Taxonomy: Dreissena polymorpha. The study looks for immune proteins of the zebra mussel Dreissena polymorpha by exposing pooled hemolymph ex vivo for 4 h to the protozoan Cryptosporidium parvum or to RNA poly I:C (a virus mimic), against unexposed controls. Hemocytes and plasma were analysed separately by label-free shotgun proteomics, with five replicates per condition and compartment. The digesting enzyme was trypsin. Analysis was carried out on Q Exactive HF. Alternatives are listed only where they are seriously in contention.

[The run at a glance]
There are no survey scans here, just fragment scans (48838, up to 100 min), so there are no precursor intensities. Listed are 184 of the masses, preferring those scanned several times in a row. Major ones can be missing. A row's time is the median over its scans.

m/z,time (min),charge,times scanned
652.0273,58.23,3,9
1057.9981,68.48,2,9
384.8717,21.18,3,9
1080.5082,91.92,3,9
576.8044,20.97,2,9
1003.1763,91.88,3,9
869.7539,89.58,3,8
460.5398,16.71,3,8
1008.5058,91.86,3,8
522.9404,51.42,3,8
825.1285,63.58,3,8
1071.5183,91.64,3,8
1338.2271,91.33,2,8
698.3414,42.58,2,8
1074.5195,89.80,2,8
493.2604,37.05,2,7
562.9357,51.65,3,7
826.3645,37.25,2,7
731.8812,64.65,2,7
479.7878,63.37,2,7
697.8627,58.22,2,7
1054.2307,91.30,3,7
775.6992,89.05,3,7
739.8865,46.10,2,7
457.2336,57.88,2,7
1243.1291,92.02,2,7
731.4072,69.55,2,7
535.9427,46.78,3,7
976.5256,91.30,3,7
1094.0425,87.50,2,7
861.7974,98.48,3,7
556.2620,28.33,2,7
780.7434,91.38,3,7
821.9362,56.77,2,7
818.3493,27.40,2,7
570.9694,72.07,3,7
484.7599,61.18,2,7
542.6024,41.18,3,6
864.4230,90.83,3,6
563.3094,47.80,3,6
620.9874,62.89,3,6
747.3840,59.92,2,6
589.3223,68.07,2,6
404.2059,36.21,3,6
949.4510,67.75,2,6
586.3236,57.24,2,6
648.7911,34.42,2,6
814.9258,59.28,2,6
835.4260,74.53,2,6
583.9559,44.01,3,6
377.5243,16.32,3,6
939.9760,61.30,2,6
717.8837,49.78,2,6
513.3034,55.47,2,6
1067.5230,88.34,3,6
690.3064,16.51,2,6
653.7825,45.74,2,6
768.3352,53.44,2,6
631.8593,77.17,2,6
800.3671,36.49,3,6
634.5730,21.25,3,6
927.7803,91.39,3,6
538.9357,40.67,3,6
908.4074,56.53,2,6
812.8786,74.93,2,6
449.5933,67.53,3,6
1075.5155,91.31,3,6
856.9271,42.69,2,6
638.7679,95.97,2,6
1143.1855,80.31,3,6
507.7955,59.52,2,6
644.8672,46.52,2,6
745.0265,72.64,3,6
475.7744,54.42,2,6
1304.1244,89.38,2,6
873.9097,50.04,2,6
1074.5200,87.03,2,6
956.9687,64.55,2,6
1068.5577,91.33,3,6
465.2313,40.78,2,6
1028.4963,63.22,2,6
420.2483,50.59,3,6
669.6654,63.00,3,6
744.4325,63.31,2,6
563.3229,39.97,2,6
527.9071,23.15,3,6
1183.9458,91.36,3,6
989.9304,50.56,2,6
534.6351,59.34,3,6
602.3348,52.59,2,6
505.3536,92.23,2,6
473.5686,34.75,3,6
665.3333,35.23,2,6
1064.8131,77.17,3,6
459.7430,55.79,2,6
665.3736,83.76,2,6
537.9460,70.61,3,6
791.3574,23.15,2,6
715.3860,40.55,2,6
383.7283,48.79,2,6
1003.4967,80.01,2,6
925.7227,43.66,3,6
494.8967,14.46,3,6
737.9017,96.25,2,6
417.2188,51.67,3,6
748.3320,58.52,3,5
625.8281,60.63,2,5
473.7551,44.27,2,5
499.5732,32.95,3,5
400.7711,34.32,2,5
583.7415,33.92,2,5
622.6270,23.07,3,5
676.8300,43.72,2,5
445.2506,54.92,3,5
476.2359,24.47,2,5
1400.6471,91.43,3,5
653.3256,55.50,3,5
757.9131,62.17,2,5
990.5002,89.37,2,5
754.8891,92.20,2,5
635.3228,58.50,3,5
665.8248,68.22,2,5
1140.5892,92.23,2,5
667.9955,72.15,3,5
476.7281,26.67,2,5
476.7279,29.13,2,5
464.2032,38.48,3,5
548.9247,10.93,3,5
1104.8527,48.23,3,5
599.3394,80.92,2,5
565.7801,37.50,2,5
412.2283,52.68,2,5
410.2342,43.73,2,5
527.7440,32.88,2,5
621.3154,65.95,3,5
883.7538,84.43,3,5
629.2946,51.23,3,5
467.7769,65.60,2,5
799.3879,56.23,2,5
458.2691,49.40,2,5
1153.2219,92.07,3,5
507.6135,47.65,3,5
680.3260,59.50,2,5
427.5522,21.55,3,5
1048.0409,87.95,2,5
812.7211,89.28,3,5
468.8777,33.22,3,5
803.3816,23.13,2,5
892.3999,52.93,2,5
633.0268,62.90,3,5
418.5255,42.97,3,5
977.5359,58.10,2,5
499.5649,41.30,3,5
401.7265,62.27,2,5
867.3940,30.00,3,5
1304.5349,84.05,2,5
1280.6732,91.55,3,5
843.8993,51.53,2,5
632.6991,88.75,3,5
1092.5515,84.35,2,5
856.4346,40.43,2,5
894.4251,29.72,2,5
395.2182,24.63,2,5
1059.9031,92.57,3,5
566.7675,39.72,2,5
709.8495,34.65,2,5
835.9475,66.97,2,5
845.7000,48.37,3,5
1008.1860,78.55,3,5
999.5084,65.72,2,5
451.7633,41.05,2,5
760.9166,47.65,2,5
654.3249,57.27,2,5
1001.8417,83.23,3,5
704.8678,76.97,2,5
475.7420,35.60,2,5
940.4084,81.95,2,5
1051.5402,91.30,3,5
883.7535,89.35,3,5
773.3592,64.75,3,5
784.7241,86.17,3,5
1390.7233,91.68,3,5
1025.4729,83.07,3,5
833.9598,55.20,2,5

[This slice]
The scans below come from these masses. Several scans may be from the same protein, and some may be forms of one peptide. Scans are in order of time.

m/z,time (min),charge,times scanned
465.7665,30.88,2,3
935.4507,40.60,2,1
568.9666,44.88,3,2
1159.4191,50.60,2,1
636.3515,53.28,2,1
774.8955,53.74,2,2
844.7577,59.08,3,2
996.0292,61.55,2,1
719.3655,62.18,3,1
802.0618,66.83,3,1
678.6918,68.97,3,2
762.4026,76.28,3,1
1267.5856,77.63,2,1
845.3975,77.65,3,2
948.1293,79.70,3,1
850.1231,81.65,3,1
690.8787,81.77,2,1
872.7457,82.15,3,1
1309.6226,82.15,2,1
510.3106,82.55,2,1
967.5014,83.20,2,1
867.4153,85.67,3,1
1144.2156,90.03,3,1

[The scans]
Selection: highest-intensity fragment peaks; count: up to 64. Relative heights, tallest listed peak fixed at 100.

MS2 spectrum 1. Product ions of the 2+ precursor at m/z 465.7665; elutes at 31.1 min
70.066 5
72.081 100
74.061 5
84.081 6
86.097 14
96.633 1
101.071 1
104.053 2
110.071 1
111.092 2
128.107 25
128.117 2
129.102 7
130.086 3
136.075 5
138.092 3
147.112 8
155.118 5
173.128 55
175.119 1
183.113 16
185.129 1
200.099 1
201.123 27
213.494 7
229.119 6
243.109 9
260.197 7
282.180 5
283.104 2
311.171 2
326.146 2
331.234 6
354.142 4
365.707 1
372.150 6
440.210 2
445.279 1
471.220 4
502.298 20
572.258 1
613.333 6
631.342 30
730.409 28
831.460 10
Peptide: VTVEGNALK, probability 0.99
Protein: Uncharacterized protein (DPMN_118122, A0A9D4JN80)
Assignments: 72.081 is imm V, 74.061 is imm T, 84.081 is imm K-NH3, 86.097 is imm L/I, 129.102 is y1-H2O, 130.086 is y1-NH3, 147.112 is y1, 173.128 is a2, 183.113 is b2-H2O, 185.129 is internal AL, 201.123 is b2, 229.119 is internal VE, 243.109 is internal GNA, 260.197 is y2, 282.180 is b3-H2O, 331.234 is y3, 365.707 is y7^2, 372.150 is internal EGNA, 445.279 is y4, 502.298 is y5, 613.333 is y6-H2O, 631.342 is y6, 730.409 is y7, 831.460 is y8

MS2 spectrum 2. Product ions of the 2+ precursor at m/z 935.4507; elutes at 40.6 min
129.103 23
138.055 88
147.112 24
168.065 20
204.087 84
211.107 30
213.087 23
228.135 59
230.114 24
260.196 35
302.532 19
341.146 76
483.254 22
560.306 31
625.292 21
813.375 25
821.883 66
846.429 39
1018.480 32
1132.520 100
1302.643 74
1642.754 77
Peptide: VQPDQGLNGDNTAANDIK, probability 0.99
Protein: Vitelline membrane outer layer protein 1 homolog (DPMN_085847, A0A9D3YDF4)
Assignments: 129.103 is y1-H2O, 147.112 is y1, 211.107 is b2-NH3, 213.087 is internal PD, 228.135 is b2, 260.196 is y2, 341.146 is internal QPD, 560.306 is y5, 625.292 is b6, 813.375 is y16-NH3^2, 821.883 is y16^2, 846.429 is y8, 1018.480 is y10, 1132.520 is y11, 1642.754 is y16

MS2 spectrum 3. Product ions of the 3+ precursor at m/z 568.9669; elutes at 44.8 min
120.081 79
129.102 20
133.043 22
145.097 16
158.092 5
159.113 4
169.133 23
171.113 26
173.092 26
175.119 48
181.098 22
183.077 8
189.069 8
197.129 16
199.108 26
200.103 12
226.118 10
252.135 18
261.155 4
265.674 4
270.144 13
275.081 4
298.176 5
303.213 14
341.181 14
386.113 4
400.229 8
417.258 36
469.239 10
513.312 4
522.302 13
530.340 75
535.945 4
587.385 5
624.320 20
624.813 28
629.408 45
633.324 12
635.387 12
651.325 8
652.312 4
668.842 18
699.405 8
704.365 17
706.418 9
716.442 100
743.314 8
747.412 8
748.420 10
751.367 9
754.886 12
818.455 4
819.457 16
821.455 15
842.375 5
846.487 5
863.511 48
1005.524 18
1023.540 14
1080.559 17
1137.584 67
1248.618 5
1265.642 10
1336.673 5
Peptide: VPTAAQGGC[Carbamidomethyl]FSVLNKR, probability 0.99
Protein: Elongation factor EFG domain-containing protein (DPMN_107684, A0A9D4QL98)
Assignments: 120.081 is imm F, 133.043 is imm C(cam), 145.097 is internal TA-CO, 158.092 is y1-NH3, 169.133 is a2, 171.113 is internal PT-CO, 173.092 is internal TA, 175.119 is y1, 181.098 is internal PT-H2O, 197.129 is b2, 199.108 is internal PT, 200.103 is internal AQ, 252.135 is internal PTA-H2O, 265.674 is y4^2, 270.144 is internal PTA, 275.081 is internal GGC[Carbamidomethyl], 298.176 is b3, 303.213 is y2, 341.181 is internal PTAA, 400.229 is y3-NH3, 417.258 is y3, 469.239 is internal PTAAQ, 513.312 is y4-NH3, 530.340 is y4, 535.945 is y15^3, 624.320 is y11-H2O^2, 624.813 is y11-NH3^2, 629.408 is y5, 633.324 is y11^2, 668.842 is y12^2, 704.365 is y13^2, 716.442 is y6, 754.886 is y14^2, 842.375 is b9, 846.487 is y7-NH3, 863.511 is y7, 1005.524 is y8-H2O, 1023.540 is y8, 1080.559 is y9, 1137.584 is y10, 1248.618 is y11-NH3, 1265.642 is y11, 1336.673 is y12

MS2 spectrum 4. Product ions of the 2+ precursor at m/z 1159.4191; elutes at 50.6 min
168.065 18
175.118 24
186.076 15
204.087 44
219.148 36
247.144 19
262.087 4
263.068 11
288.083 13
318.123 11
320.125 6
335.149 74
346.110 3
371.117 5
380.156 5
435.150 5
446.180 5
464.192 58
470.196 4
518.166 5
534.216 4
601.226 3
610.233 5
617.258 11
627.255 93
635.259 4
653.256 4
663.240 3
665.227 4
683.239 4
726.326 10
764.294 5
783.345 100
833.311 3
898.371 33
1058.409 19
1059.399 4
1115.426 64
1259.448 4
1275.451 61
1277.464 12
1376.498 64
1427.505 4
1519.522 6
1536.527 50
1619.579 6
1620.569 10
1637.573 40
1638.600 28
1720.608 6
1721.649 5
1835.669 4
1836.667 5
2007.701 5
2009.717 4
Peptide: no reliable match

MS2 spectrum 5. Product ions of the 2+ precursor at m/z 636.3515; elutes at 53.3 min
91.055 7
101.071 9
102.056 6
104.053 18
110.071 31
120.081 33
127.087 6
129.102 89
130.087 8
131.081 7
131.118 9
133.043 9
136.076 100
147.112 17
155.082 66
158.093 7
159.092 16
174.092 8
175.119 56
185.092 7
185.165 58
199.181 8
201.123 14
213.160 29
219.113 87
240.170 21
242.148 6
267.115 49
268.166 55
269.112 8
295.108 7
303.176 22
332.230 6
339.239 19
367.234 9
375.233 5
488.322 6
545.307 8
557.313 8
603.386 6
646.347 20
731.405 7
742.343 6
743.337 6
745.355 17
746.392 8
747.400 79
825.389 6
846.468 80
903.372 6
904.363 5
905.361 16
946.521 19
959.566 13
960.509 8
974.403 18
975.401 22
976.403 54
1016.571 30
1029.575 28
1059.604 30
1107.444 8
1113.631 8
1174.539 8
Peptide: ASPGLVTTLEQR, probability 0.99
Protein: Ubiquitin-activating enzyme E1 C-terminal domain-containing protein (DPMN_103395, A0A9D4H8D5)
Assignments: 101.071 is imm Q, 102.056 is imm E, 131.081 is a2, 158.093 is y1-NH3, 175.119 is y1, 268.166 is internal PGL, 303.176 is y2, 367.234 is internal PGLV, 545.307 is y4, 557.313 is y10^2, 646.347 is y5, 747.400 is y6, 846.468 is y7, 959.566 is y8, 1016.571 is y9, 1113.631 is y10

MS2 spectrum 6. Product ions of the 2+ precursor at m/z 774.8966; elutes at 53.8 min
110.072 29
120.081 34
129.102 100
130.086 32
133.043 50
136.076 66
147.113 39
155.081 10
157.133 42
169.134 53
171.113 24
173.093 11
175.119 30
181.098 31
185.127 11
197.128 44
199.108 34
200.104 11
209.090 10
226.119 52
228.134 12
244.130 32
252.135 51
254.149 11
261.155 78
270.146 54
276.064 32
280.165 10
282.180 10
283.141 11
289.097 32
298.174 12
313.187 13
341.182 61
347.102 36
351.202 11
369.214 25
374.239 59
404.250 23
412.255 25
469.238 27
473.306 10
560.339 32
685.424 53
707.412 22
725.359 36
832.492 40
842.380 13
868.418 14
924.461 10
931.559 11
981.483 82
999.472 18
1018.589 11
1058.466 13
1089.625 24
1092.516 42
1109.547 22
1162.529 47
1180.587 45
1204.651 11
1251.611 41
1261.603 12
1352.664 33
Compared with scan 3, this peptide measures about 156.10 Da lighter. Recurring here: that scan's b2, b3 and b9. Shifted by that mass: that scan's y2 to 147.113 (y1 here), y3 to 261.155 (y2 here), y4 to 374.239 (y3 here), y5 to 473.306 (y4 here), y6 to 560.339 (y5 here).
Peptide: VPTAAQGGC[Carbamidomethyl]FSVLNK, probability 0.99
Protein: Elongation factor EFG domain-containing protein (DPMN_107684, A0A9D4QL98)
Assignments: 120.081 is imm F, 129.102 is y1-H2O, 130.086 is y1-NH3, 133.043 is imm C(cam), 147.113 is y1, 155.081 is internal TA-H2O, 169.134 is a2, 171.113 is internal PT-CO, 173.093 is internal TA, 181.098 is internal PT-H2O, 197.128 is b2, 199.108 is internal PT, 200.104 is internal AQ, 228.134 is internal LN, 244.130 is y2-NH3, 252.135 is internal PTA-H2O, 261.155 is y2, 270.146 is internal PTA, 280.165 is b3-H2O, 298.174 is b3, 341.182 is internal PTAA, 351.202 is b4-H2O, 369.214 is b4, 374.239 is y3, 469.238 is internal PTAAQ, 473.306 is y4, 560.339 is y5, 707.412 is y6, 725.359 is y14^2, 842.380 is b9, 924.461 is y8, 981.483 is y9, 1058.466 is b11-H2O, 1092.516 is y10-NH3, 1109.547 is y10, 1180.587 is y11, 1251.611 is y12, 1352.664 is y13

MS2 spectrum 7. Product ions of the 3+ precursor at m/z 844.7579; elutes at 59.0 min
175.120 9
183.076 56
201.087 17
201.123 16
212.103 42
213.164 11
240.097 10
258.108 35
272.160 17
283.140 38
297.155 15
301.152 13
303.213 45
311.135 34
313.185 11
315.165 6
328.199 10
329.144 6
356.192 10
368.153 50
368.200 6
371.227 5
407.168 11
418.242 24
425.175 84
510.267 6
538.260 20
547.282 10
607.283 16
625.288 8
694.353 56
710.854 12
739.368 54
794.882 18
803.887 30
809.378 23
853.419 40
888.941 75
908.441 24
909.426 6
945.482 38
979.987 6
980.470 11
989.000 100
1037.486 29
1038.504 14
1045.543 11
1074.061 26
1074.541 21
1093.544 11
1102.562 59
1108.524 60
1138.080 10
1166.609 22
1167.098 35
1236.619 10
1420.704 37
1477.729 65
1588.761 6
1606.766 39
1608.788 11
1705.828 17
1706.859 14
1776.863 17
Peptide: EAGAGGLSIAVEGPSKAEVDFEDRK, probability 0.99
Protein: Uncharacterized protein (DPMN_118122, A0A9D4JN80)
Assignments: 183.076 is b2-H2O, 201.087 is b2, 201.123 is internal LS, 240.097 is b3-H2O, 258.108 is b3, 272.160 is internal SIA, 301.152 is a4, 303.213 is y2, 311.135 is b4-H2O, 313.185 is internal PSK, 315.165 is internal GGLS, 329.144 is b4, 368.153 is b5-H2O, 371.227 is internal GLSI, 418.242 is y3, 425.175 is b6-H2O, 538.260 is b7-H2O, 547.282 is y4, 625.288 is b8-H2O, 694.353 is y5, 710.854 is y12^2, 739.368 is y13^2, 794.882 is y14-H2O^2, 803.887 is y14^2, 809.378 is y6, 853.419 is y15^2, 888.941 is y16^2, 908.441 is y7, 945.482 is y17^2, 979.987 is y18-H2O^2, 989.000 is y18^2, 1037.486 is y8, 1045.543 is y19^2, 1074.061 is y20^2, 1093.544 is y21-H2O^2, 1102.562 is y21^2, 1108.524 is y9, 1138.080 is y22^2, 1236.619 is y10, 1420.704 is y12, 1477.729 is y13, 1588.761 is y14-H2O, 1606.766 is y14, 1705.828 is y15, 1706.859 is b19-NH3, 1776.863 is y16

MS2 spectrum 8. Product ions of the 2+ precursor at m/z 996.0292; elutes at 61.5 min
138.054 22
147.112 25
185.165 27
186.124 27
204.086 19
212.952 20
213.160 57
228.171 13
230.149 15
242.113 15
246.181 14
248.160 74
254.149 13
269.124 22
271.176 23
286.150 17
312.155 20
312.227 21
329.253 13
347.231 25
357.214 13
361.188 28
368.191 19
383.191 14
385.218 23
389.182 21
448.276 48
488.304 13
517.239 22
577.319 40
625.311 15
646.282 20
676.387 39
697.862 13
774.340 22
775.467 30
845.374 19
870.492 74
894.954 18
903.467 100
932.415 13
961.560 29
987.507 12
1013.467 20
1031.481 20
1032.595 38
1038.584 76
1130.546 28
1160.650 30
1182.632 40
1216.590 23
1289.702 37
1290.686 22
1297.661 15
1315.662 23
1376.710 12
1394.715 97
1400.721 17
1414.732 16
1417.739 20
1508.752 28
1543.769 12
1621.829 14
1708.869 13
Peptide: GKPSGFQEQASVVVETVTK, probability 0.99
Protein: Uncharacterized protein (DPMN_118122, A0A9D4JN80)
Assignments: 147.112 is y1, 186.124 is b2, 230.149 is y2-H2O, 242.113 is internal PSG, 248.160 is y2, 347.231 is y3, 357.214 is internal ASVV, 389.182 is internal PSGF, 448.276 is y4, 517.239 is internal PSGFQ, 577.319 is y5, 646.282 is internal PSGFQE, 676.387 is y6, 775.467 is y7, 894.954 is y17-NH3^2, 903.467 is y17^2, 961.560 is y9, 987.507 is p-NH3^2, 1013.467 is b10-NH3, 1032.595 is y10, 1160.650 is y11, 1216.590 is b12, 1289.702 is y12, 1297.661 is b13-H2O, 1315.662 is b13, 1400.721 is y13-NH3, 1414.732 is b14, 1417.739 is y13, 1543.769 is b15, 1621.829 is y15, 1708.869 is y16

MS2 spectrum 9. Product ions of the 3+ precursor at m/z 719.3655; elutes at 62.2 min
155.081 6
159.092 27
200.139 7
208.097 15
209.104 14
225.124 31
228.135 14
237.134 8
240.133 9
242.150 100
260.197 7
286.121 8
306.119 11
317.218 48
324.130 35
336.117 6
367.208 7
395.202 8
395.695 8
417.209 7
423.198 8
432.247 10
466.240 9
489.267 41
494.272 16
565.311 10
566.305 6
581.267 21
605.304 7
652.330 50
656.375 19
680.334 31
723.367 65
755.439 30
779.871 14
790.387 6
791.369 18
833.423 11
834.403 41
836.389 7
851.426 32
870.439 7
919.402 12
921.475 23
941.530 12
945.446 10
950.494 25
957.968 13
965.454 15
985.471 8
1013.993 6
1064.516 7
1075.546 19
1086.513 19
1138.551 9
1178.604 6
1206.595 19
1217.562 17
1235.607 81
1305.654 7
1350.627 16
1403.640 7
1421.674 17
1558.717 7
Peptide: IQVGTVHADPGMVQAYGDGLK, probability 0.99
Protein: Uncharacterized protein (DPMN_118122, A0A9D4JN80)
Assignments: 155.081 is internal PG, 200.139 is internal QV-CO, 209.104 is internal HA, 225.124 is b2-NH3, 228.135 is internal QV, 237.134 is internal VH, 242.150 is b2, 260.197 is y2, 286.121 is internal PGM, 317.218 is y3, 324.130 is internal HAD, 336.117 is internal YGD, 395.202 is internal GTVH, 417.209 is y8-H2O^2, 423.198 is internal VHAD, 432.247 is y4, 489.267 is y5, 652.330 is y6, 723.367 is y7, 779.871 is y15^2, 833.423 is y8-H2O, 834.403 is b16^2, 851.426 is y8, 921.475 is b9, 950.494 is y9, 957.968 is y19^2, 1064.516 is y10-NH3, 1075.546 is b11, 1138.551 is y11, 1178.604 is a12, 1206.595 is b12, 1235.607 is y12, 1305.654 is b13, 1350.627 is y13, 1421.674 is y14, 1558.717 is y15

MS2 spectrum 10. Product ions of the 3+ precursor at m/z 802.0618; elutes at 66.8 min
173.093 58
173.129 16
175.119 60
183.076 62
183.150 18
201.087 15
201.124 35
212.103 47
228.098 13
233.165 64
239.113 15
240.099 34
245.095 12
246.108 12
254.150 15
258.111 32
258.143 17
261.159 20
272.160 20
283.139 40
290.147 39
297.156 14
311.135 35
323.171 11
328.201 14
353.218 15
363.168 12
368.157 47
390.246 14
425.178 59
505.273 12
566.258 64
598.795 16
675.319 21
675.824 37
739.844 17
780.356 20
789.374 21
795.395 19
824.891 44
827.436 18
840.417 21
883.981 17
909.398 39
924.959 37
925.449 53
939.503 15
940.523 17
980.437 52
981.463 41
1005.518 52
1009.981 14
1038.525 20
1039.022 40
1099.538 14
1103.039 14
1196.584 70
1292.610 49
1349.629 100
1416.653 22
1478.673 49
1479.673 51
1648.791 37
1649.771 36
Compared with scan 7, this peptide measures about 128.09 Da lighter. Recurring here: scan 7's b2 and b3. Shifted by that mass: that scan's y2 to 175.119 (y1 here), y3 to 290.147 (y2 here), y5 to 566.258 (y4 here), y7 to 780.356 (y6 here), y8 to 909.398 (y7 here).
Peptide: EAGAGGLSIAVEGPSKAEVDFEDR, probability 0.99
Protein: Uncharacterized protein (DPMN_118122, A0A9D4JN80)
Assignments: 173.093 is a2, 173.129 is internal LS-CO, 175.119 is y1, 183.076 is b2-H2O, 201.087 is b2, 201.124 is internal LS, 240.099 is b3-H2O, 254.150 is internal SIA-H2O, 258.111 is b3, 258.143 is internal GLS, 272.160 is internal SIA, 290.147 is y2, 311.135 is b4-H2O, 368.157 is b5-H2O, 425.178 is b6-H2O, 566.258 is y4, 675.319 is y12^2, 739.844 is y13^2, 780.356 is y6, 789.374 is y14^2, 824.891 is y15^2, 827.436 is b10, 909.398 is y7, 924.959 is y17^2, 980.437 is y8, 1038.525 is y20^2, 1039.022 is y20^2 M+1, 1292.610 is y11, 1349.629 is y12, 1478.673 is y13, 1479.673 is y13 M+1, 1648.791 is y15

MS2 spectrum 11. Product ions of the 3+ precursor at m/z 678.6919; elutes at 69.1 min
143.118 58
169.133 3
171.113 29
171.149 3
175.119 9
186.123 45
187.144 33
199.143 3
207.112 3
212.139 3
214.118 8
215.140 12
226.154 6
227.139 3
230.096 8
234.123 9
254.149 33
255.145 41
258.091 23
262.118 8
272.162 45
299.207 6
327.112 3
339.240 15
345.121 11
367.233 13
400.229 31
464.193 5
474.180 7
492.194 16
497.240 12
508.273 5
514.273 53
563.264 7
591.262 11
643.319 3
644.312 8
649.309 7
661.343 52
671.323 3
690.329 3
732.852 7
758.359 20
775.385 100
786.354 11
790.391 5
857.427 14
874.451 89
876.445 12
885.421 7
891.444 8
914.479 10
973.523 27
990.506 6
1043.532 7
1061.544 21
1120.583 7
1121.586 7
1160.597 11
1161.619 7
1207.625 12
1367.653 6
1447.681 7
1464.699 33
Peptide: GLTIGKPC[Carbamidomethyl]SFVVNFNGAPR, probability 0.99
Protein: Uncharacterized protein (DPMN_118122, A0A9D4JN80)
Assignments: 143.118 is a2, 171.113 is b2, 171.149 is internal VV-CO, 175.119 is y1, 186.123 is internal GK, 187.144 is internal LT-CO, 199.143 is internal VV, 214.118 is internal VN, 215.140 is internal LT, 226.154 is internal KP, 230.096 is internal PC[Carbamidomethyl]-CO, 234.123 is internal NF-CO, 254.149 is b3-H2O, 255.145 is y2-NH3, 258.091 is internal PC[Carbamidomethyl], 262.118 is internal NF, 272.162 is b3, 299.207 is internal IGK, 327.112 is internal PC[Carbamidomethyl]S-H2O, 345.121 is internal PC[Carbamidomethyl]S, 367.233 is b4-H2O, 400.229 is y4, 492.194 is internal PC[Carbamidomethyl]SF, 497.240 is y5-NH3, 514.273 is y5, 591.262 is internal PC[Carbamidomethyl]SFV, 644.312 is y6-NH3, 661.343 is y6, 690.329 is internal PC[Carbamidomethyl]SFVV, 732.852 is y13^2, 758.359 is y7-NH3, 775.385 is y7, 857.427 is y8-NH3, 874.451 is y8, 914.479 is b9, 973.523 is y9, 1043.532 is b10-H2O, 1061.544 is b10, 1120.583 is y10, 1121.586 is y10 M+1, 1160.597 is b11, 1207.625 is y11, 1367.653 is y12, 1447.681 is y13-NH3, 1464.699 is y13

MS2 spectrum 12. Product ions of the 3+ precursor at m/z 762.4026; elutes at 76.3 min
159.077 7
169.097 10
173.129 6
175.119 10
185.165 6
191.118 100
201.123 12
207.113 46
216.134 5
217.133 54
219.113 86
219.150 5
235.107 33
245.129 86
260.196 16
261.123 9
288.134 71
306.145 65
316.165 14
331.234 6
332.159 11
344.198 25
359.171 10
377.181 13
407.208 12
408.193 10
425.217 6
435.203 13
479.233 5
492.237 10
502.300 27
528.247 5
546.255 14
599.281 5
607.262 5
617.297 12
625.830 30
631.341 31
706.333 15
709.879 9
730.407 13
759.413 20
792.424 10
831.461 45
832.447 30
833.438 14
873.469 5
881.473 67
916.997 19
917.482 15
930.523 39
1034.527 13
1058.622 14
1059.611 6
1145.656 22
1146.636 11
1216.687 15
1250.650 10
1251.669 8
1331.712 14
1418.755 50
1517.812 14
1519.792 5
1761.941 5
Relative to scan 1, this peptide measures about 1354.67 Da heavier. Recurring here: that scan's y2, y3, y5, y6, y7 and y8.
Peptide: FASFAPFVSDASKVTVEGNALK, probability 0.99
Protein: Uncharacterized protein (DPMN_118122, A0A9D4JN80)
Assignments: 159.077 is internal AS, 169.097 is internal AP, 173.129 is internal VT-CO, 191.118 is a2, 201.123 is internal VT, 207.113 is internal SF-CO, 216.134 is internal SK, 217.133 is internal PF-CO, 219.113 is b2, 235.107 is internal SF, 245.129 is internal PF, 260.196 is y2, 288.134 is b3-H2O, 306.145 is b3, 316.165 is internal FAP, 331.234 is y3, 344.198 is internal PFV, 377.181 is internal ASFA, 435.203 is b4-H2O, 502.300 is y5, 546.255 is internal PFVSD, 617.297 is internal PFVSDA, 631.341 is y6, 709.879 is y14^2, 730.407 is y7, 759.413 is y15^2, 831.461 is y8, 881.473 is y17^2, 916.997 is y18^2, 930.523 is y9, 1058.622 is y10, 1145.656 is y11, 1216.687 is y12, 1331.712 is y13, 1418.755 is y14, 1517.812 is y15, 1761.941 is y17

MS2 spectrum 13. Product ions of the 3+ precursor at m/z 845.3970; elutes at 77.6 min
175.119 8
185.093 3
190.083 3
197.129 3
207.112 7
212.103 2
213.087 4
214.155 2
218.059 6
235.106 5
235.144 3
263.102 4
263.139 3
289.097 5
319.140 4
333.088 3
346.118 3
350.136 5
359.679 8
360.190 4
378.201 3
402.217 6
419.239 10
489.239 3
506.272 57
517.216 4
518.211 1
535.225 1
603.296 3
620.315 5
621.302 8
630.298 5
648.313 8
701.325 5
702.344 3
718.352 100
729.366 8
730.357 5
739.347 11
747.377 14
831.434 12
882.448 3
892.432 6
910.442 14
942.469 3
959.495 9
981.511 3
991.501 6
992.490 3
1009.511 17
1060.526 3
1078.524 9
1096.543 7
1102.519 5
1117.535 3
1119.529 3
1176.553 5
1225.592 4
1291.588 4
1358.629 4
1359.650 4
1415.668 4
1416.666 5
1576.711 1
Peptide: ENGPHLVYVSFDGC[Carbamidomethyl]QIPDSPFR, probability 0.99
Protein: Uncharacterized protein (DPMN_118122, A0A9D4JN80)
Assignments: 175.119 is y1, 185.093 is internal SP, 207.112 is internal SF-CO, 213.087 is internal PD, 218.059 is internal GC[Carbamidomethyl], 235.106 is internal SF, 235.144 is internal VY-CO, 263.102 is internal FD, 263.139 is internal VY, 289.097 is internal C[Carbamidomethyl]Q, 333.088 is internal DGC[Carbamidomethyl], 346.118 is internal GC[Carbamidomethyl]Q, 350.136 is internal SFD, 359.679 is y6^2, 402.217 is y3-NH3, 419.239 is y3, 489.239 is y4-NH3, 506.272 is y4, 517.216 is b5-H2O, 535.225 is b5, 603.296 is y5-H2O, 620.315 is a6, 621.302 is y5, 630.298 is b6-H2O, 648.313 is b6, 701.325 is y6-NH3, 718.352 is y6, 729.366 is b7-H2O, 730.357 is b7-NH3, 747.377 is b7, 831.434 is y7, 882.448 is a8, 892.432 is b8-H2O, 910.442 is b8, 942.469 is y8-NH3, 959.495 is y8, 981.511 is a9, 991.501 is b9-H2O, 992.490 is b9-NH3, 1009.511 is b9, 1078.524 is b10-H2O, 1096.543 is b10, 1117.535 is y19^2, 1119.529 is y9, 1176.553 is y10, 1225.592 is b11-H2O, 1291.588 is y11, 1358.629 is b12, 1415.668 is b13, 1416.666 is b13 M+1

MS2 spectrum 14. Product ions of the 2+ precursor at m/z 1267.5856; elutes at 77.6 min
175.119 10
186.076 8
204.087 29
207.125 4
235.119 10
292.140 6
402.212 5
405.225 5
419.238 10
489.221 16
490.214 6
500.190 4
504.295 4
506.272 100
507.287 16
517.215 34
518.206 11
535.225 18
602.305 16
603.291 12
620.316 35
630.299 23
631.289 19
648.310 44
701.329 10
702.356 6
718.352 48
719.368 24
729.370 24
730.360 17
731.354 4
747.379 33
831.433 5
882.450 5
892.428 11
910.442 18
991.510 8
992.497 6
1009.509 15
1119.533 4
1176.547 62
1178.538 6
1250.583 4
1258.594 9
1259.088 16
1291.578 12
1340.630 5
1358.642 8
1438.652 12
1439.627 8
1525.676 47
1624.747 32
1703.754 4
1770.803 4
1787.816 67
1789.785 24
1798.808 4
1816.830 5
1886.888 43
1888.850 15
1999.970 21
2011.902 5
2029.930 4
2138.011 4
Same neutral mass as scan 13, in a different charge state and at about the same time. Recurring here: scan 13's y1, y3, y4, y6, y7, y9, y10 and y11.
Peptide: ENGPHLVYVSFDGC[Carbamidomethyl]QIPDSPFR, probability 0.90
Protein: Uncharacterized protein (DPMN_118122, A0A9D4JN80)
Assignments: 175.119 is y1, 207.125 is internal PH-CO, 235.119 is internal PH, 292.140 is internal GPH, 402.212 is y3-NH3, 405.225 is internal GPHL, 419.238 is y3, 506.272 is y4, 517.215 is b5-H2O, 518.206 is b5-NH3, 535.225 is b5, 603.291 is y5-H2O, 620.316 is a6, 630.299 is b6-H2O, 631.289 is b6-NH3, 648.310 is b6, 701.329 is y6-NH3, 718.352 is y6, 729.370 is b7-H2O, 730.360 is b7-NH3, 747.379 is b7, 831.433 is y7, 882.450 is a8, 892.428 is b8-H2O, 910.442 is b8, 991.510 is b9-H2O, 992.497 is b9-NH3, 1009.509 is b9, 1119.533 is y9, 1176.547 is y10, 1258.594 is p-H2O^2, 1259.088 is p-NH3^2, 1291.578 is y11, 1340.630 is b12-H2O, 1358.642 is b12, 1438.652 is y12, 1525.676 is y13, 1624.747 is y14, 1703.754 is b15, 1770.803 is y15-NH3, 1787.816 is y15, 1798.808 is b16-H2O, 1816.830 is b16, 1886.888 is y16, 1999.970 is y17, 2011.902 is b18-NH3

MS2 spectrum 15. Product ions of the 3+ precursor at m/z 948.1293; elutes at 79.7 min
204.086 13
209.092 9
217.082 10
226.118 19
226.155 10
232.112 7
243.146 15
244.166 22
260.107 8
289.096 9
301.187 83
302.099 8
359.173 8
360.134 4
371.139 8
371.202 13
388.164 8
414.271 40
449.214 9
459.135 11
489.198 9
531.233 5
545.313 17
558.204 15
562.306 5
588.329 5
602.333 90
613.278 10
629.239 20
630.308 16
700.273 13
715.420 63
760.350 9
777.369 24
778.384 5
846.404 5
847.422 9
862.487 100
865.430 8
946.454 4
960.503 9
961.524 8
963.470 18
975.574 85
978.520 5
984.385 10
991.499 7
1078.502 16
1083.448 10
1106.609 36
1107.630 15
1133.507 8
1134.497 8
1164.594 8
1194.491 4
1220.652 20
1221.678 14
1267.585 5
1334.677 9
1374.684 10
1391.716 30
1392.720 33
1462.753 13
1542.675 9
Peptide: NKQC[Carbamidomethyl]VFSVDTSNAGNNMLFIGMIGPK, probability 0.99
Protein: Uncharacterized protein (DPMN_118122, A0A9D4JN80)
Assignments: 217.082 is internal DT, 226.118 is b2-NH3, 226.155 is y2-H2O, 232.112 is internal C[Carbamidomethyl]V-CO, 243.146 is b2, 244.166 is y2, 260.107 is internal C[Carbamidomethyl]V, 289.096 is internal QC[Carbamidomethyl], 301.187 is y3, 359.173 is internal NML, 360.134 is internal NNM, 371.202 is b3, 388.164 is internal QC[Carbamidomethyl]V, 414.271 is y4, 531.233 is b4, 545.313 is y5, 602.333 is y6, 613.278 is b5-NH3, 630.308 is b5, 715.420 is y7, 760.350 is b6-NH3, 777.369 is b6, 846.404 is b7-H2O, 862.487 is y8, 946.454 is b8-NH3, 963.470 is b8, 975.574 is y9, 1078.502 is b9, 1106.609 is y10, 1220.652 is y11, 1334.677 is y12, 1374.684 is y13-NH3, 1391.716 is y13, 1392.720 is y13 M+1, 1462.753 is y14

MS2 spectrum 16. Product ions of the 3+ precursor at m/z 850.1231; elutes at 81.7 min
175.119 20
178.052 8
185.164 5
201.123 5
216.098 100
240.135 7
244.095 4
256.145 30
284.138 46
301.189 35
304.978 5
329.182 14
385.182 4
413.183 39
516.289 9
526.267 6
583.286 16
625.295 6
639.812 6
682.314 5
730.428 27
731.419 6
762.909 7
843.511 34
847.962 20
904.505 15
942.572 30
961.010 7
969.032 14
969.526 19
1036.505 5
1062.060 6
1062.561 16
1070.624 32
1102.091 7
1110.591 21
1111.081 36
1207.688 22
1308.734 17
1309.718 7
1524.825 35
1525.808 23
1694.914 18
Peptide: SAGLPWELGISETHQVLTLNNLR, probability 0.99
Protein: Glutamine amidotransferase type-2 domain-containing protein (DPMN_054007, A0A9D4CPW1)
Assignments: 175.119 is y1, 201.123 is internal IS, 216.098 is b3, 256.145 is internal PW-CO, 284.138 is internal PW, 301.189 is a4, 329.182 is b4, 413.183 is internal PWE, 516.289 is y4, 526.267 is internal LPWE, 583.286 is internal PWELG, 730.428 is y6, 762.909 is y13^2, 843.511 is y7, 847.962 is y15^2, 904.505 is y16^2, 942.572 is y8, 969.032 is y17^2, 969.526 is y17^2 M+1, 1062.060 is y18^2, 1070.624 is y9, 1102.091 is y19-NH3^2, 1110.591 is y19^2, 1207.688 is y10, 1308.734 is y11, 1524.825 is y13, 1694.914 is y15

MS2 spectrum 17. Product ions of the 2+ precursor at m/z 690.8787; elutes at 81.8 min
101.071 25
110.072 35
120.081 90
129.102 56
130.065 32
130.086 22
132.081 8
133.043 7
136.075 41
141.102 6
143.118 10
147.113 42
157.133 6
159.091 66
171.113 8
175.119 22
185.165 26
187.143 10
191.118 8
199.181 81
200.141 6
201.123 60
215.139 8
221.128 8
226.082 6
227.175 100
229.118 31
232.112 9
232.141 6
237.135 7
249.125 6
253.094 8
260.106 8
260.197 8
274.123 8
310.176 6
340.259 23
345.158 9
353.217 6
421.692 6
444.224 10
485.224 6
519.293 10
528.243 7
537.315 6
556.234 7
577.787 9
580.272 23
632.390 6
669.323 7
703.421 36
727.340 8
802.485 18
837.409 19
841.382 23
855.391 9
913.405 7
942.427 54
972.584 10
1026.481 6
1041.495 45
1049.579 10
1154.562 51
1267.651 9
Peptide: LLLVSWISDNAK + a sodium ion in place of a proton (+21.982 Da) (site open), probability 0.90
Protein: ADF-H domain-containing protein (DPMN_093834, A0A9D4R1D6)
Assignments: 129.102 is y1-H2O, 130.086 is y1-NH3, 147.113 is y1, 159.091 is imm W, 199.181 is a2, 200.141 is y2-H2O, 201.123 is y2-NH3, 227.175 is b2, 340.259 is b3, 556.234 is y5, 577.787 is y10^2, 669.323 is y6, 855.391 is y7, 942.427 is y8, 1041.495 is y9, 1049.579 is b9, 1154.562 is y10, 1267.651 is y11

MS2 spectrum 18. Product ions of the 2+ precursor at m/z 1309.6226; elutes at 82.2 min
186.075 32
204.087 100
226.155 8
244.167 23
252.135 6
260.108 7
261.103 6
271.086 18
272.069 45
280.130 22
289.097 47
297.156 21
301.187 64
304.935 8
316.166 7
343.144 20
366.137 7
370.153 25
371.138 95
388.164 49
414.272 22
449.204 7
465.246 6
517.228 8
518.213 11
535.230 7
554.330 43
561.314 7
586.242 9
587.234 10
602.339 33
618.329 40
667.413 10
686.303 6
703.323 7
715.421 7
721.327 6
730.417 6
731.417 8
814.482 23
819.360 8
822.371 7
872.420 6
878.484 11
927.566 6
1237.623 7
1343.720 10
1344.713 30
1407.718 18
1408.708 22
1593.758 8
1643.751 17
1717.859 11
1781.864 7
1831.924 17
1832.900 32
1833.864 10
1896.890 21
Peptide: QC[Carbamidomethyl]VFSVDTSNAGNN[Deamidated]MLFIGM[Oxidation]IGPK picked at isotope +1, probability 0.50 or QC[Carbamidomethyl]VFSVDTSN[Deamidated]AGNNMLFIGM[Oxidation]IGPK picked at isotope +1, probability 0.25 or QC[Carbamidomethyl]VFSVDTSNAGN[Deamidated]NMLFIGM[Oxidation]IGPK picked at isotope +1, probability 0.10
Protein: Uncharacterized protein (DPMN_118122, A0A9D4JN80)
Assignments for the leading candidate: 226.155 is y2-H2O, 244.167 is y2, 260.108 is internal C[Carbamidomethyl]V, 261.103 is a2, 271.086 is b2-H2O, 272.069 is b2-NH3, 289.097 is b2, 301.187 is y3, 370.153 is b3-H2O, 371.138 is b3-NH3, 388.164 is b3, 414.272 is y4, 449.204 is internal FSVD, 517.228 is b4-H2O, 518.213 is b4-NH3, 535.230 is b4, 554.330 is y6-CH4SO, 561.314 is y5, 618.329 is y6, 667.413 is y7-CH4SO, 703.323 is b6-H2O, 721.327 is b6, 731.417 is y7, 814.482 is y8-CH4SO, 878.484 is y8, 927.566 is y9-CH4SO, 1237.623 is y11, 1408.708 is y13, 1593.758 is y15, 1717.859 is y17-CH4SO, 1781.864 is y17, 1896.890 is y18

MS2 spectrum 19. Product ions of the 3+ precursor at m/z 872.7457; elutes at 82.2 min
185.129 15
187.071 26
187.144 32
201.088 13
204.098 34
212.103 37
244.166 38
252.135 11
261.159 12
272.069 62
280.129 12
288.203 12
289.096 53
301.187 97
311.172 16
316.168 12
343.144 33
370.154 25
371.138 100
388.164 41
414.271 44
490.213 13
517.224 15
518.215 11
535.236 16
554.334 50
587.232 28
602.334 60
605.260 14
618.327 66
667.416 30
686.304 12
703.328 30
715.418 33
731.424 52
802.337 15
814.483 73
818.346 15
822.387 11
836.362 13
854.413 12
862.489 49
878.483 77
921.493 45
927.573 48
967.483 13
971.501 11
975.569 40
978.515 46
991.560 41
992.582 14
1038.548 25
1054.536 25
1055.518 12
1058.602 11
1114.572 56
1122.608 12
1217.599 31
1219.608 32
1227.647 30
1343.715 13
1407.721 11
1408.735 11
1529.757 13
Against scan 15, the neutral mass is about 226.15 Da lighter. Shared peaks include that scan's y2, y3, y4, y6, y7, y8 and y9.
Peptide: QC[Carbamidomethyl]VFSVDTSNAGNNM[Oxidation]LFIGMIGPK, probability 0.70 or QC[Carbamidomethyl]VFSVDTSNAGNNMLFIGM[Oxidation]IGPK, probability 0.25
Too few site-determining ions to place the modification firmly.
Protein: Uncharacterized protein (DPMN_118122, A0A9D4JN80)
Assignments for the leading candidate: 244.166 is y2, 261.159 is internal LF, 272.069 is b2-NH3, 289.096 is b2, 301.187 is y3, 370.154 is b3-H2O, 371.138 is b3-NH3, 388.164 is b3, 414.271 is y4, 517.224 is b4-H2O, 535.236 is b4, 602.334 is y6, 703.328 is b6-H2O, 715.418 is y7, 818.346 is b7-H2O, 836.362 is b7, 862.489 is y8, 975.569 is y9, 1058.602 is y10-CH4SO, 1122.608 is y10, 1343.715 is y13-CH4SO, 1407.721 is y13, 1408.735 is y13 M+1

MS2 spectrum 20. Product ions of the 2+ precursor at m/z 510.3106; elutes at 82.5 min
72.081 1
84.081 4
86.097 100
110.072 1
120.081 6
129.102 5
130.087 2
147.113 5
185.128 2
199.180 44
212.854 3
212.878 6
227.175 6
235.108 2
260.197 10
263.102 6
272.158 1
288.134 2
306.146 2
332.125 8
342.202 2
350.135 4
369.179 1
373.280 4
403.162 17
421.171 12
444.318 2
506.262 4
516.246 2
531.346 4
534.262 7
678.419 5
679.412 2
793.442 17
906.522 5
Peptide: LLDFSAILK, probability 0.99
Protein: Glutamine amidotransferase type-2 domain-containing protein (DPMN_054007, A0A9D4CPW1)
Assignments: 84.081 is imm K-NH3, 86.097 is imm L/I, 120.081 is imm F, 129.102 is y1-H2O, 130.087 is y1-NH3, 147.113 is y1, 185.128 is internal AI, 199.180 is a2, 227.175 is b2, 235.108 is internal FS, 260.197 is y2, 263.102 is internal DF, 272.158 is internal SAI, 288.134 is internal FSA-H2O, 306.146 is internal FSA, 332.125 is internal DFS-H2O, 342.202 is b3, 350.135 is internal DFS, 373.280 is y3, 421.171 is internal DFSA, 444.318 is y4, 531.346 is y5, 678.419 is y6, 793.442 is y7, 906.522 is y8

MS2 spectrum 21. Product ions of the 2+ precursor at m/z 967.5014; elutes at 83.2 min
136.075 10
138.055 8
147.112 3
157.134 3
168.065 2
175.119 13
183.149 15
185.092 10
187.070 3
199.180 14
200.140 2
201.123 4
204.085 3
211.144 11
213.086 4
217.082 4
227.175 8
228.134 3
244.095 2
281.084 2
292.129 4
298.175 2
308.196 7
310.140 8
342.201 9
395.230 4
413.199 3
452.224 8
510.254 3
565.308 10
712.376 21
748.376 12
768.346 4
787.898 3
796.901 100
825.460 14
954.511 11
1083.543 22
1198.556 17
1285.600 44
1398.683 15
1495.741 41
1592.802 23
Peptide: LLDPPLSDEEIFLNYR, probability 0.99
Protein: Glutamine amidotransferase type-2 domain-containing protein (DPMN_054007, A0A9D4CPW1)
Assignments: 136.075 is imm Y, 175.119 is y1, 183.149 is internal PL-CO, 185.092 is internal DP-CO, 199.180 is a2, 200.140 is internal LN-CO, 201.123 is internal LS, 211.144 is internal PL, 213.086 is internal DP, 227.175 is b2, 228.134 is internal LN, 298.175 is internal PLS, 308.196 is internal PPL, 310.140 is internal DPP, 342.201 is b3, 395.230 is internal PPLS, 413.199 is internal PLSD, 452.224 is y3, 510.254 is internal PPLSD, 565.308 is y4, 712.376 is y5, 748.376 is y12^2, 787.898 is y13-H2O^2, 796.901 is y13^2, 825.460 is y6, 954.511 is y7, 1083.543 is y8, 1285.600 is y10, 1398.683 is y11, 1495.741 is y12, 1592.802 is y13

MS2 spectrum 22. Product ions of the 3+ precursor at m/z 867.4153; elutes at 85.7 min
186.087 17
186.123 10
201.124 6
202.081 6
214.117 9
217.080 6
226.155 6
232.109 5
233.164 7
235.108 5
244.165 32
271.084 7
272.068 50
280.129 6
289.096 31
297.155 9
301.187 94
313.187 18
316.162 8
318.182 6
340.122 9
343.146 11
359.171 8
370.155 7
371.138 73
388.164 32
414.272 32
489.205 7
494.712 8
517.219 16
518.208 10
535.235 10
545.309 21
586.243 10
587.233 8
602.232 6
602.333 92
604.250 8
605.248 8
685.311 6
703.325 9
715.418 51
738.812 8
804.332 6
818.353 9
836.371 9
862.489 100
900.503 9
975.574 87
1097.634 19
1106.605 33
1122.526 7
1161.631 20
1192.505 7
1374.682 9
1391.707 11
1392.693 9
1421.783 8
Compared with scan 15, the neutral mass is about 242.14 Da lighter. Recurring here: scan 15's y4, y5, y6, y7, y8, y9, y10 and y13. Shifted by that mass: that scan's b4 to 289.096 (b2 here), b5 to 388.164 (b3 here), b6 to 535.235 (b4 here), b9 to 836.371 (b7 here).
Peptide: QC[Carbamidomethyl]VFSVDTSNAGNNMLFIGMIGPK, probability 0.99
Protein: Uncharacterized protein (DPMN_118122, A0A9D4JN80)
Assignments: 186.087 is internal NA, 202.081 is internal SN, 217.080 is internal DT, 226.155 is y2-H2O, 235.108 is internal FS, 244.165 is y2, 271.084 is b2-H2O, 272.068 is b2-NH3, 289.096 is b2, 301.187 is y3, 318.182 is internal FIG, 359.171 is internal NML, 370.155 is b3-H2O, 371.138 is b3-NH3, 388.164 is b3, 414.272 is y4, 517.219 is b4-H2O, 518.208 is b4-NH3, 535.235 is b4, 545.309 is y5, 602.333 is y6, 604.250 is b5-H2O, 605.248 is b5-NH3, 703.325 is b6-H2O, 715.418 is y7, 818.353 is b7-H2O, 836.371 is b7, 862.489 is y8, 975.574 is y9, 1106.605 is y10, 1192.505 is b11-NH3, 1374.682 is y13-NH3, 1391.707 is y13

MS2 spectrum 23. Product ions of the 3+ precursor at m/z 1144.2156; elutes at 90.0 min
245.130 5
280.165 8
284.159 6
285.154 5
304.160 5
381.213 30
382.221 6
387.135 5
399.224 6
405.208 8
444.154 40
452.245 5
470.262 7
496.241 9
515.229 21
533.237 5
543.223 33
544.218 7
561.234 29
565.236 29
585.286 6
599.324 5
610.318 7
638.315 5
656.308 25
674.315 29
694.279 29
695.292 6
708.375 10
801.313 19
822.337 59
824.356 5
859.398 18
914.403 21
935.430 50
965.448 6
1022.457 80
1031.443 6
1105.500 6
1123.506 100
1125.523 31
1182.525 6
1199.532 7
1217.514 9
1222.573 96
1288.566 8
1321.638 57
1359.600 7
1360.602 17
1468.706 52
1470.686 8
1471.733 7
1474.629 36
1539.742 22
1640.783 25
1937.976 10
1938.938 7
Peptide: EM[Oxidation]QGVFGQGDTRSGPSLTAFVLISLQEC[Carbamidomethyl]TER picked at isotope +1, probability 0.65 or EM[Oxidation]QGVFGQ[Deamidated]GDTRSGPSLTAFVLISLQEC[Carbamidomethyl]TER, probability 0.25
A deamidated peptide is hard to tell from a heavier isotope of the unmodified one.
Protein: Uncharacterized protein (DPMN_189342, A0A9D4I9E0)
Assignments for the leading candidate: 285.154 is internal QGV, 304.160 is y2, 387.135 is b3-H2O, 399.224 is internal PSLT, 405.208 is y3, 444.154 is b4-H2O, 470.262 is internal PSLTA, 533.237 is a5, 543.223 is b5-H2O, 561.234 is b5, 565.236 is y4, 694.279 is y5, 822.337 is y6, 935.430 is y7, 1022.457 is y8

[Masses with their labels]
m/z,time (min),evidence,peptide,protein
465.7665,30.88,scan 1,VTVEGNALK,Uncharacterized protein (A0A9D4JN80)
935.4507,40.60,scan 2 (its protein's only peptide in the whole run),VQPDQGLNGDNTAANDIK,Vitelline membrane outer layer protein 1 homolog (A0A9D3YDF4) (rests on one peptide)
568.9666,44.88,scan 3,VPTAAQGGC[Carbamidomethyl]FSVLNKR,Elongation factor EFG domain-containing protein (A0A9D4QL98)
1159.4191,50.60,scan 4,no label,-
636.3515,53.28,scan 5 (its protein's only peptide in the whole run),ASPGLVTTLEQR,Ubiquitin-activating enzyme E1 C-terminal domain-containing protein (A0A9D4H8D5) (rests on one peptide)
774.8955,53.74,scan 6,VPTAAQGGC[Carbamidomethyl]FSVLNK,Elongation factor EFG domain-containing protein (A0A9D4QL98)
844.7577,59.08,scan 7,EAGAGGLSIAVEGPSKAEVDFEDRK,Uncharacterized protein (A0A9D4JN80)
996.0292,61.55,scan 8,GKPSGFQEQASVVVETVTK,Uncharacterized protein (A0A9D4JN80)
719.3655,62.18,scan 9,IQVGTVHADPGMVQAYGDGLK,Uncharacterized protein (A0A9D4JN80)
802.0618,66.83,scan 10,EAGAGGLSIAVEGPSKAEVDFEDR,Uncharacterized protein (A0A9D4JN80)
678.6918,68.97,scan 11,GLTIGKPC[Carbamidomethyl]SFVVNFNGAPR,Uncharacterized protein (A0A9D4JN80)
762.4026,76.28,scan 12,FASFAPFVSDASKVTVEGNALK,Uncharacterized protein (A0A9D4JN80)
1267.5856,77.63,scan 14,ENGPHLVYVSFDGC[Carbamidomethyl]QIPDSPFR,Uncharacterized protein (A0A9D4JN80)
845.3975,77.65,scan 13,ENGPHLVYVSFDGC[Carbamidomethyl]QIPDSPFR,Uncharacterized protein (A0A9D4JN80)
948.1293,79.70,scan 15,NKQC[Carbamidomethyl]VFSVDTSNAGNNMLFIGMIGPK,Uncharacterized protein (A0A9D4JN80)
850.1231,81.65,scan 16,SAGLPWELGISETHQVLTLNNLR,Glutamine amidotransferase type-2 domain-containing protein (A0A9D4CPW1)
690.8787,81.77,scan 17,"LLLVSWISDNAK and a sodium ion in place of a proton (+21.982 Da), position not fixed by the fragments",ADF-H domain-containing protein (A0A9D4R1D6)
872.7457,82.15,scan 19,QC[Carbamidomethyl]VFSVDTSNAGNNM[Oxidation]LFIGMIGPK (site uncertain),Uncharacterized protein (A0A9D4JN80)
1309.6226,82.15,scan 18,QC[Carbamidomethyl]VFSVDTSNAGNN[Deamidated]MLFIGM[Oxidation]IGPK picked at isotope +1 (uncertain),Uncharacterized protein (A0A9D4JN80)
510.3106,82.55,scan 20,LLDFSAILK,Glutamine amidotransferase type-2 domain-containing protein (A0A9D4CPW1)
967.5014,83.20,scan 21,LLDPPLSDEEIFLNYR,Glutamine amidotransferase type-2 domain-containing protein (A0A9D4CPW1)
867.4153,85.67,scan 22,QC[Carbamidomethyl]VFSVDTSNAGNNMLFIGMIGPK,Uncharacterized protein (A0A9D4JN80)
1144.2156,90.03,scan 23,EM[Oxidation]QGVFGQGDTRSGPSLTAFVLISLQEC[Carbamidomethyl]TER picked at isotope +1 (uncertain),Uncharacterized protein (A0A9D4I9E0)

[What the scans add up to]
- Scans 1, 7, 8, 9, 10, 11, 12, 13, 14, 15, 18, 19 and 22: 10 peptides of Uncharacterized protein (DPMN_118122, A0A9D4JN80). These scans cover residues 3460-3484, 3539-3557, 3592-3634, 3713-3731, 3738-3759 and 3764-3789 of its 3838 residues.
- Scans 3 and 6: 2 peptides of Elongation factor EFG domain-containing protein (DPMN_107684, A0A9D4QL98). These scans cover residues 19-34 of its 126 residues.
- Scans 16, 20 and 21: 3 peptides of Glutamine amidotransferase type-2 domain-containing protein (DPMN_054007, A0A9D4CPW1). These scans cover residues 717-732, 1079-1101 and 1220-1228 of its 1584 residues.